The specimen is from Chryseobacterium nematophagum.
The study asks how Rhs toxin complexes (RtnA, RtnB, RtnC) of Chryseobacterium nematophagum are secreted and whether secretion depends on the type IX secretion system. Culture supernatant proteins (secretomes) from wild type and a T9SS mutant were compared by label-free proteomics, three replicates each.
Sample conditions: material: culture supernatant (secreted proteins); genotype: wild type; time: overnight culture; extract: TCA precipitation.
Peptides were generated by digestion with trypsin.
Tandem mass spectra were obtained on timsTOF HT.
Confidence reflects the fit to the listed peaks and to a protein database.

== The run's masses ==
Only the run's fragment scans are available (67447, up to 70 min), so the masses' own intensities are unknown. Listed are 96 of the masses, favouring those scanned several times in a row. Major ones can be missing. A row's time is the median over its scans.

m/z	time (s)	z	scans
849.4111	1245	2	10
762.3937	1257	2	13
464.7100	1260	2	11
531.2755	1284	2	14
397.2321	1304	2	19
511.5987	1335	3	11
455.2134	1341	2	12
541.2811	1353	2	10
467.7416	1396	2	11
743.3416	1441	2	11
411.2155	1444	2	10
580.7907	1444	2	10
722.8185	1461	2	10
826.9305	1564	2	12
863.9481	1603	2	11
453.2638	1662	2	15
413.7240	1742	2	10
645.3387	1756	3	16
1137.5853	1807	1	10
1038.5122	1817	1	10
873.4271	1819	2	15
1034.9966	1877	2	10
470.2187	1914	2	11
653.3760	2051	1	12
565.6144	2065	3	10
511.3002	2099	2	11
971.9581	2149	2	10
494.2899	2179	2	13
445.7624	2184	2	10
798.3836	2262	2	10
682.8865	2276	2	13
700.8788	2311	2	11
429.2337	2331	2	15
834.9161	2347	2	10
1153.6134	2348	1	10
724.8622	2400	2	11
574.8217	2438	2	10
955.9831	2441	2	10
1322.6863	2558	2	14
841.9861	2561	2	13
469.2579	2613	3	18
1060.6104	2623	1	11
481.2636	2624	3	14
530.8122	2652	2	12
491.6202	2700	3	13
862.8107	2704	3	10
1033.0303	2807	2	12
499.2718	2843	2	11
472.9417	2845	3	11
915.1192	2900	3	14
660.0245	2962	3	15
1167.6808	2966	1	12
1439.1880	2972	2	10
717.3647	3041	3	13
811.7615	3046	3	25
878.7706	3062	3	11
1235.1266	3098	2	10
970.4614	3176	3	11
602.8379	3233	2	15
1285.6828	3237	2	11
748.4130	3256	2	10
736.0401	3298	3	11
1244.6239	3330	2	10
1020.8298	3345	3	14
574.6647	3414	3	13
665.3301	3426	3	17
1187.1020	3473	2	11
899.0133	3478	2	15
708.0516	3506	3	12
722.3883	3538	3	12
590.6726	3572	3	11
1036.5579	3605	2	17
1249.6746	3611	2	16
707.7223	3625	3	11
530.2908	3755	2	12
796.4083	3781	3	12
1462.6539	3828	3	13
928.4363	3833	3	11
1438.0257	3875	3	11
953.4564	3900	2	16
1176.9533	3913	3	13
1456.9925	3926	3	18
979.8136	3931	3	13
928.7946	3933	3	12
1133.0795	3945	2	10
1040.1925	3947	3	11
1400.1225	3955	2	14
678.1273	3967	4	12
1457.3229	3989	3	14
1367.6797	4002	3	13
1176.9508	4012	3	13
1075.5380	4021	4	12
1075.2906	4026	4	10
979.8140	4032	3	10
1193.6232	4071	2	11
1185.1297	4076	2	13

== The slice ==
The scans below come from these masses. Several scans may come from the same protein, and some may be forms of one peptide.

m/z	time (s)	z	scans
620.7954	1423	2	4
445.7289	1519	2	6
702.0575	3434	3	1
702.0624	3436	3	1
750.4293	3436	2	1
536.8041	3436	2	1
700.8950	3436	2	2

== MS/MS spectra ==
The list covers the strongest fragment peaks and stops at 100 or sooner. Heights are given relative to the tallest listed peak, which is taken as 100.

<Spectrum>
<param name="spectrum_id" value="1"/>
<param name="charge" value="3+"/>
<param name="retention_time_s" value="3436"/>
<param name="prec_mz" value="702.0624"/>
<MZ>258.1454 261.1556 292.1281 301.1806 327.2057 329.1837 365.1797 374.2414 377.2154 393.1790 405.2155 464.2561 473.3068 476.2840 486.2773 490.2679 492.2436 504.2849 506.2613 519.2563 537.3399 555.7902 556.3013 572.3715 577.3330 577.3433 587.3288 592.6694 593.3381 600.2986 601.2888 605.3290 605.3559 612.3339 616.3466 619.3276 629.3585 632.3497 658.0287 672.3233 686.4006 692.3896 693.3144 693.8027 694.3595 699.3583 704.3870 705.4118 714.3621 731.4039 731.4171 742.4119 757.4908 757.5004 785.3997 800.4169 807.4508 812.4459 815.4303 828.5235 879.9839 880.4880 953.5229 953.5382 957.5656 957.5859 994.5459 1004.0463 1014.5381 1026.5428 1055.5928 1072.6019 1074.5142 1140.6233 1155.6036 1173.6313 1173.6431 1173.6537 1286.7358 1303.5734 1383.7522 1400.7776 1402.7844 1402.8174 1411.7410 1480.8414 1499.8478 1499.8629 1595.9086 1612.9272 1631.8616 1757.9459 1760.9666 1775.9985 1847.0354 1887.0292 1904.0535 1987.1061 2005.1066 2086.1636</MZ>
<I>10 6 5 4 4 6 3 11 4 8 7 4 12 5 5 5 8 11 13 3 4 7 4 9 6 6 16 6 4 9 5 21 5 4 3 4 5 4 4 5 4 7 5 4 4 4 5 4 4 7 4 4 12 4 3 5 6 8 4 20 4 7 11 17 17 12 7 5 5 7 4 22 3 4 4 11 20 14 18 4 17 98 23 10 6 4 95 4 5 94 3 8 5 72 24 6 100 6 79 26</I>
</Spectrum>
Top candidate: VTGAYLVNITDEAGKVVLNK (confidence 99%)
Protein: T9SS C-terminal target domain-containing protein (D1632_00030, A0A3M7LGI3)
Identified fragments: 258.1454 is b3 | 261.1556 is y2 | 292.1281 is int. GAY | 327.2057 is int. LVN | 329.1837 is b4 | 374.2414 is y3 | 393.1790 is int. TGAY | 405.2155 is int. GAYL | 473.3068 is y4 | 490.2679 is int. YLVN | 492.2436 is b5 | 572.3715 is y5 | 577.3330 is a6 | 587.3288 is y11 2+ | 605.3290 is b6 | 616.3466 is y17 3+ | 686.4006 is b7-H2O | 692.3896 is y13-NH3 2+ | 704.3870 is b7 | 757.4908 is y7 | 800.4169 is b8-H2O | 828.5235 is y8 | 879.9839 is y16-NH3 2+ | 880.4880 is y16-NH3 2+ isotope | 957.5656 is y9 | 994.5459 is y19-NH3 2+ | 1055.5928 is y10-NH3 | 1072.6019 is y10 | 1173.6431 is y11 | 1286.7358 is y12 | 1383.7522 is y13-NH3 | 1400.7776 is y13 | 1499.8478 is y14 | 1595.9086 is y15-NH3 | 1612.9272 is y15 | 1631.8616 is b16 | 1775.9985 is y16 | 1847.0354 is y17 | 1887.0292 is y18-NH3 | 1904.0535 is y18 | 1987.1061 is y19-H2O | 2005.1066 is y19

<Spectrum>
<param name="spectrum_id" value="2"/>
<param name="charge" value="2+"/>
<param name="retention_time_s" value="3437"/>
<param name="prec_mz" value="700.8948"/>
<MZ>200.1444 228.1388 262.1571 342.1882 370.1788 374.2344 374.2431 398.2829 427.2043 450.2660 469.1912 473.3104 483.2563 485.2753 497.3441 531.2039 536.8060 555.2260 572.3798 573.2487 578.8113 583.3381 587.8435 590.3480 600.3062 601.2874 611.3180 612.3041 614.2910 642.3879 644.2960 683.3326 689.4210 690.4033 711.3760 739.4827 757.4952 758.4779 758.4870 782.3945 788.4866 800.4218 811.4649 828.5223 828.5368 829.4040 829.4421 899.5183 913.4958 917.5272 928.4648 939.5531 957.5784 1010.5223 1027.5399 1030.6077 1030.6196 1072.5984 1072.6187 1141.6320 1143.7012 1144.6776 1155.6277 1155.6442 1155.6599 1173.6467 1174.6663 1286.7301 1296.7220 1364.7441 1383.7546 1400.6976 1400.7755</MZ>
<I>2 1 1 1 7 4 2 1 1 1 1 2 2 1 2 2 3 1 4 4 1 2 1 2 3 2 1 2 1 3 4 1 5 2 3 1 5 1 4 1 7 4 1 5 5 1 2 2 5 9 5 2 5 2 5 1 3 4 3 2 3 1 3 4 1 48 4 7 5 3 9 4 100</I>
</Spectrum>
Compared with scan 1, the neutral mass is about 703.39 Da lighter. The peaks in common include that scan's y4, y5, y7, y8, y9, y10, y11 and y12. Shifted by that mass: scan 1's b16 to 928.4648 (b9 here).
Top candidate: NITDEAGKVVLNK (confidence 99%)
Protein: T9SS C-terminal target domain-containing protein (D1632_00030, A0A3M7LGI3)
Identified fragments: 228.1388 is b2 | 374.2431 is y3 | 473.3104 is y4 | 536.8060 is y10 2+ | 572.3798 is y5 | 573.2487 is b5 | 578.8113 is y11-NH3 2+ | 644.2960 is b6 | 757.4952 is y7 | 828.5368 is y8 | 829.4040 is b8 | 928.4648 is b9 | 939.5531 is y9-H2O | 957.5784 is y9 | 1010.5223 is b10-NH3 | 1027.5399 is b10 | 1072.5984 is y10 | 1155.6442 is y11-H2O | 1173.6467 is y11 | 1286.7301 is y12 | 1400.7755 is p

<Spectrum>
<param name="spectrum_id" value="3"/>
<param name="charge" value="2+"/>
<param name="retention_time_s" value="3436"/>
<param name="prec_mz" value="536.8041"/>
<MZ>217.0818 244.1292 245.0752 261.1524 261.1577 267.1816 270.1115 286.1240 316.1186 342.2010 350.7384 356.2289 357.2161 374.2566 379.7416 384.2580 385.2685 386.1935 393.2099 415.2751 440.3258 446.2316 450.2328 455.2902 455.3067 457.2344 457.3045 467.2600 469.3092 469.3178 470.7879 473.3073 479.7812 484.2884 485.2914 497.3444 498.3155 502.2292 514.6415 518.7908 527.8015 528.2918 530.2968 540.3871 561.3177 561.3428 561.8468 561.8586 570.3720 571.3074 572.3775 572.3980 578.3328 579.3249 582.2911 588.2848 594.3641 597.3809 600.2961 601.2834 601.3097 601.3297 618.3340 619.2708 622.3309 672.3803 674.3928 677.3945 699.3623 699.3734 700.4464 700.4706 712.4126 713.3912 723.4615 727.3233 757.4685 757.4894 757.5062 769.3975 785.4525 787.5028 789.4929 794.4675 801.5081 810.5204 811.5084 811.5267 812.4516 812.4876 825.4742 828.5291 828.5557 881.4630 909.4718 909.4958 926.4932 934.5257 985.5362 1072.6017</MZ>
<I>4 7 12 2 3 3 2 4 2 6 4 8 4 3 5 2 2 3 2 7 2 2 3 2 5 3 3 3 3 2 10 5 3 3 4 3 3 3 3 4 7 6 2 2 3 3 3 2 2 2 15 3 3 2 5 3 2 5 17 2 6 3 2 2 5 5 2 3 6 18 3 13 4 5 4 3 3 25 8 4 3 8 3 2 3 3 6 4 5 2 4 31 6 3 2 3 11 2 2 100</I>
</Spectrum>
Against scan 2, the neutral mass is about 328.18 Da lighter. Recurring here: scan 2's y4, y5, y7 and y8. Moved by the same mass: that scan's b6 to 316.1186 (b3 here), b9 to 600.2961 (b6 here), b10 to 699.3623 (b7 here).
Top candidate: DEAGKVVLNK (confidence 99%)
Protein: T9SS C-terminal target domain-containing protein (D1632_00030, A0A3M7LGI3)
Identified fragments: 217.0818 is a2 | 244.1292 is y2-NH3 | 245.0752 is b2 | 261.1577 is y2 | 316.1186 is b3 | 350.7384 is y6 2+ | 356.2289 is y3-H2O | 357.2161 is y3-NH3 | 384.2580 is int. GKVV | 440.3258 is int. KVVL | 473.3073 is y4 | 527.8015 is p-H2O 2+ | 528.2918 is p-NH3 2+ | 572.3775 is y5 | 582.2911 is b6-H2O | 600.2961 is b6 | 699.3623 is b7 | 700.4706 is y6 | 757.4894 is y7 | 811.5084 is y8-NH3 | 812.4516 is b8 | 828.5291 is y8 | 909.4718 is b9-NH3 | 926.4932 is b9 | 1072.6017 is p

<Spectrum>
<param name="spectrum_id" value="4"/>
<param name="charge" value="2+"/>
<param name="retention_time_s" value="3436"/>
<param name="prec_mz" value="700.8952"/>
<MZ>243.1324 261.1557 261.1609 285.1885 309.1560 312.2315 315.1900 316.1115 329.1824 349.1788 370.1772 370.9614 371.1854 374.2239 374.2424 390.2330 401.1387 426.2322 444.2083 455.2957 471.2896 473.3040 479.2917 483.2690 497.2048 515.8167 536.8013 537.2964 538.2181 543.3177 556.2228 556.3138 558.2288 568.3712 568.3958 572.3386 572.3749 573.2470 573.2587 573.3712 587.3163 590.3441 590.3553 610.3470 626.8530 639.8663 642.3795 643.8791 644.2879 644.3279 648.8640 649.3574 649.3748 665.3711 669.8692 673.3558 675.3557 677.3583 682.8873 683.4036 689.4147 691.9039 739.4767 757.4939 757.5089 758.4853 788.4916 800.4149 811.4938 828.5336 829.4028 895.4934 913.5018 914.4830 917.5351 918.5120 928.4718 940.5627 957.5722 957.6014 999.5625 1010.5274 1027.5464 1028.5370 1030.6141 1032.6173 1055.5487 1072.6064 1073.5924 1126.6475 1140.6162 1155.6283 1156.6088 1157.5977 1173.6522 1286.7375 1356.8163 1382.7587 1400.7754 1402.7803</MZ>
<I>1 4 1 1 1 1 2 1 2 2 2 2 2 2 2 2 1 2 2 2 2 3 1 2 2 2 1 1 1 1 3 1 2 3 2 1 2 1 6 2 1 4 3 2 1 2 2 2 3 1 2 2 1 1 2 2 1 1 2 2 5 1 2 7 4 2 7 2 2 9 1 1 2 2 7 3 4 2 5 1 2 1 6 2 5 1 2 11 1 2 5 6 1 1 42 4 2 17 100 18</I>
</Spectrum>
Same precursor as scan 2 and at about the same time. Shared peaks include scan 2's y5, y7, y8, y9, y10, y10 2+, y11 and y12.
Top candidate: NITDEAGKVVLNK (confidence 99%)
Protein: T9SS C-terminal target domain-containing protein (D1632_00030, A0A3M7LGI3)
Identified fragments: 261.1557 is y2 | 316.1115 is int. DEA | 329.1824 is b3 | 374.2424 is y3 | 444.2083 is b4 | 455.2957 is y4-H2O | 473.3040 is y4 | 479.2917 is y9 2+ | 536.8013 is y10 2+ | 556.2228 is b5-NH3 | 572.3749 is y5 | 573.2470 is b5 | 587.3163 is y11 2+ | 643.8791 is y12 2+ | 644.2879 is b6 | 757.4939 is y7 | 811.4938 is y8-NH3 | 828.5336 is y8 | 829.4028 is b8 | 928.4718 is b9 | 940.5627 is y9-NH3 | 957.5722 is y9 | 1010.5274 is b10-NH3 | 1027.5464 is b10 | 1072.6064 is y10 | 1140.6162 is b11 | 1155.6283 is y11-H2O | 1156.6088 is y11-NH3 | 1173.6522 is y11 | 1286.7375 is y12 | 1400.7754 is p

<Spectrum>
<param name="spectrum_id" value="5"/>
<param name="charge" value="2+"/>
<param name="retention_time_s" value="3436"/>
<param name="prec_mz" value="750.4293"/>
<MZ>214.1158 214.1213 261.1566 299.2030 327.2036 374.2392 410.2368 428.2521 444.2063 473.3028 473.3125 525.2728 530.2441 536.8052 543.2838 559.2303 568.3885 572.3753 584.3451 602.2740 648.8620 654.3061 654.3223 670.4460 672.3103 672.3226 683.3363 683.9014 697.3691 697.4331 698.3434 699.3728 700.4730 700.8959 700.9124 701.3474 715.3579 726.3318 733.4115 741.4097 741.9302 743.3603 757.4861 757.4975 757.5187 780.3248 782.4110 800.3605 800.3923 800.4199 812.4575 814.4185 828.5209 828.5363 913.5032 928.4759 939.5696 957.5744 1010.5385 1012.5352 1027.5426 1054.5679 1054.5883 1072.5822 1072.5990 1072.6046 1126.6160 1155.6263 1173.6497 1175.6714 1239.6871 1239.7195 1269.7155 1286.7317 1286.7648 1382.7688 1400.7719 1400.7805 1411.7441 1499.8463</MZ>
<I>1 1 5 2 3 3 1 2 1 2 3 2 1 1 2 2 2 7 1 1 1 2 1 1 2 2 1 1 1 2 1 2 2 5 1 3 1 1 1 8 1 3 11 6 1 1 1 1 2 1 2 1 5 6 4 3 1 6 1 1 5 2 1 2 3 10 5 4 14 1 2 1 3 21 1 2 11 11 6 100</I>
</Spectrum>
Relative to scan 4, the neutral mass is about 99.07 Da heavier. Shared peaks include scan 4's y5, y7, y8, y9, y10, y10 2+, y11 and y12. Moved by the same mass: scan 4's b3 to 428.2521 (b4 here), b4 to 543.2838 (b5 here), b5 to 672.3226 (b6 here), b6 to 743.3603 (b7 here), b8 to 928.4759 (b9 here).
Top candidate: VNITDEAGKVVLNK (confidence 99%)
Protein: T9SS C-terminal target domain-containing protein (D1632_00030, A0A3M7LGI3)
Identified fragments: 214.1213 is b2 | 261.1566 is y2 | 299.2030 is a3 | 327.2036 is b3 | 374.2392 is y3 | 410.2368 is b4-H2O | 428.2521 is b4 | 473.3125 is y4 | 525.2728 is b5-H2O | 536.8052 is y10 2+ | 543.2838 is b5 | 572.3753 is y5 | 654.3061 is b6-H2O | 672.3226 is b6 | 700.4730 is y6 | 700.8959 is y13 2+ | 726.3318 is b7-NH3 | 741.4097 is p-H2O 2+ | 743.3603 is b7 | 757.4975 is y7 | 800.3923 is b8 | 828.5363 is y8 | 928.4759 is b9 | 939.5696 is y9-H2O | 957.5744 is y9 | 1027.5426 is b10 | 1054.5883 is y10-H2O | 1072.5990 is y10 | 1126.6160 is b11 | 1155.6263 is y11-H2O | 1173.6497 is y11 | 1239.6871 is b12 | 1269.7155 is y12-NH3 | 1286.7317 is y12 | 1382.7688 is y13-H2O | 1400.7719 is y13 | 1499.8463 is p

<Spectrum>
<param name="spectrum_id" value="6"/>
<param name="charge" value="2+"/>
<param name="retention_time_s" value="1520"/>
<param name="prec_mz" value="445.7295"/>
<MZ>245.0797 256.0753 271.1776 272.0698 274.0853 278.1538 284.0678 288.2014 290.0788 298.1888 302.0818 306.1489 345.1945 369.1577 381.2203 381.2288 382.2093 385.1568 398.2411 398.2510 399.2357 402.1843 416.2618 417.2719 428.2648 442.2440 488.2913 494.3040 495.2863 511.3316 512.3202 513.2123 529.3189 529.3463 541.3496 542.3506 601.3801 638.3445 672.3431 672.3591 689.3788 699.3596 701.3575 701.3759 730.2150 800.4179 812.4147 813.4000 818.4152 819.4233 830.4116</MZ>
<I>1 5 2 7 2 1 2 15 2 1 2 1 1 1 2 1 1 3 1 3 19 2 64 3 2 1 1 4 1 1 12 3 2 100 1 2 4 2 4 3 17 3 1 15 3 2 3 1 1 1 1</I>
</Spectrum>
Top candidate: EC[+57.0215]GKIAGR (confidence 60%) / another sequence or form (confidence 40%)
Protein: Cyanophycin synthetase (cphA, A0A3M7L8L0), if the peptide is right
Identified fragments: 272.0698 is b2-H2O | 290.0788 is b2 | 398.2510 is y4-H2O | 399.2357 is y4-NH3 | 416.2618 is y4 | 601.3801 is y6

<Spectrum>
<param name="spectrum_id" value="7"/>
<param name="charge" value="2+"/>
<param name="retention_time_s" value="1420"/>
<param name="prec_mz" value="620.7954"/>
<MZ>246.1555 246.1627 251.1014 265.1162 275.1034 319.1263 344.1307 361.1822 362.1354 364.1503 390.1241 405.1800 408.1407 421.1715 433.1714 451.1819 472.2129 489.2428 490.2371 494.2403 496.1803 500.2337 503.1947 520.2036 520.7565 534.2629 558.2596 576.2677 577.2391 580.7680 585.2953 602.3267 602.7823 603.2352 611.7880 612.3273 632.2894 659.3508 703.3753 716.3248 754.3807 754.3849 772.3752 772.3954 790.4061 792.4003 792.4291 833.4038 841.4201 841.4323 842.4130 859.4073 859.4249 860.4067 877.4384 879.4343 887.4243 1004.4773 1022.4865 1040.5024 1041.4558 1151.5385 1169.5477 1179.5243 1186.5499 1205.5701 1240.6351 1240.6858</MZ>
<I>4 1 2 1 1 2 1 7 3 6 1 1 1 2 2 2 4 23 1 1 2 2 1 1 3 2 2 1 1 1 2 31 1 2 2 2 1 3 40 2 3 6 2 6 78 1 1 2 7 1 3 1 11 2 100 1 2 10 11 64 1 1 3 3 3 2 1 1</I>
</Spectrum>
Top candidate: SEFSHKGTYGK (confidence 35%) / another sequence or form (confidence 65%)
Protein: Bifunctional NAD(P)H-hydrate repair enzyme (nnrE, A0A3M7TET1), if the peptide is right
Identified fragments: 364.1503 is b3 | 433.1714 is b4-H2O | 451.1819 is b4 | 611.7880 is p-H2O 2+ | 716.3248 is b6 | 772.3954 is y7-H2O | 790.4061 is y7 | 859.4249 is y8-H2O | 860.4067 is y8-NH3 | 877.4384 is y8

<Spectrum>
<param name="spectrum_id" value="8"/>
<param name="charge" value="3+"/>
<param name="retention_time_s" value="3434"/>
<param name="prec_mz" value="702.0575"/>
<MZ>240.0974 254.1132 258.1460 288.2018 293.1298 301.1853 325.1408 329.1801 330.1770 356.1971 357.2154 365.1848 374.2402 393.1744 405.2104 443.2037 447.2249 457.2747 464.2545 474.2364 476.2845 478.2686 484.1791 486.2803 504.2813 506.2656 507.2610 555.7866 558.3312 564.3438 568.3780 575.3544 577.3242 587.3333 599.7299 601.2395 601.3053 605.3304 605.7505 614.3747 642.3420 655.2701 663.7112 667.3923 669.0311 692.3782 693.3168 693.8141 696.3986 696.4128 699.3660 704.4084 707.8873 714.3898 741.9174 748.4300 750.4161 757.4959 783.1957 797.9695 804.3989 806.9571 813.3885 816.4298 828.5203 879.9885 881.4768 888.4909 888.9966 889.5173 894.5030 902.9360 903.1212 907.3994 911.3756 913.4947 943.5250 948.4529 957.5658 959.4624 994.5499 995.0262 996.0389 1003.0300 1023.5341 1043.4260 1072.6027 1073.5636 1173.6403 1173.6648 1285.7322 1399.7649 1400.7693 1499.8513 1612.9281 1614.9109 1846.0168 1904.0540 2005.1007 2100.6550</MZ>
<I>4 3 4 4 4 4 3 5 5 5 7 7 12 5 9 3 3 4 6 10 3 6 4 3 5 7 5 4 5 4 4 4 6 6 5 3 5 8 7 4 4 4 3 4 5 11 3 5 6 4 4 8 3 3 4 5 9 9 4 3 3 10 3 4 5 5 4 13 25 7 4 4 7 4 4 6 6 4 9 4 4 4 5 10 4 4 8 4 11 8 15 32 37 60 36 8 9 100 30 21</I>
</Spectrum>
Same precursor as scan 1 and at about the same time. Recurring here: that scan's y10, y11, y11 2+, y13, y14, y15, y18 and y19.
Top candidate: VTGAYLVNITDEAGKVVLNK (confidence 99%)
Protein: T9SS C-terminal target domain-containing protein (D1632_00030, A0A3M7LGI3)
Identified fragments: 258.1460 is b3 | 301.1853 is a4 | 329.1801 is b4 | 357.2154 is y3-NH3 | 374.2402 is y3 | 393.1744 is int. TGAY | 405.2104 is int. GAYL | 474.2364 is b5-H2O | 587.3333 is y11 2+ | 605.3304 is b6 | 692.3782 is y13-NH3 2+ | 704.4084 is b7 | 741.9174 is y14-NH3 2+ | 750.4161 is y14 2+ | 757.4959 is y7 | 797.9695 is y15-H2O 2+ | 806.9571 is y15 2+ | 816.4298 is b16 2+ | 828.5203 is y8 | 879.9885 is y16-NH3 2+ | 888.4909 is y16 2+ | 888.9966 is y16 2+ isotope | 913.4947 is b18-H2O 2+ | 943.5250 is y18-H2O 2+ | 957.5658 is y9 | 994.5499 is y19-NH3 2+ | 1072.6027 is y10 | 1173.6403 is y11 | 1400.7693 is y13 | 1499.8513 is y14 | 1612.9281 is y15 | 1904.0540 is y18 | 2005.1007 is y19

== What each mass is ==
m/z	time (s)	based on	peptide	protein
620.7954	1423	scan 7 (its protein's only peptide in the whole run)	SEFSHKGTYGK (only a guess)	nnrE, if the peptide is right (rests on one peptide)
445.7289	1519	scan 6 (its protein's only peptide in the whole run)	EC[+57.0215]GKIAGR (uncertain)	cphA, if the peptide is right (rests on one peptide)
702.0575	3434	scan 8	VTGAYLVNITDEAGKVVLNK	T9SS C-terminal target domain-containing protein (A0A3M7LGI3)
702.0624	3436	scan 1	VTGAYLVNITDEAGKVVLNK	T9SS C-terminal target domain-containing protein (A0A3M7LGI3)
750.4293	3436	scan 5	VNITDEAGKVVLNK	T9SS C-terminal target domain-containing protein (A0A3M7LGI3)
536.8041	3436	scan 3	DEAGKVVLNK	T9SS C-terminal target domain-containing protein (A0A3M7LGI3)
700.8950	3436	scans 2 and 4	NITDEAGKVVLNK	T9SS C-terminal target domain-containing protein (A0A3M7LGI3)

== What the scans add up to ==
- Scans 1, 2, 3, 4, 5 and 8: 4 peptides of T9SS C-terminal target domain-containing protein (D1632_00030, A0A3M7LGI3). These scans cover residues 363-382 of its 388 residues.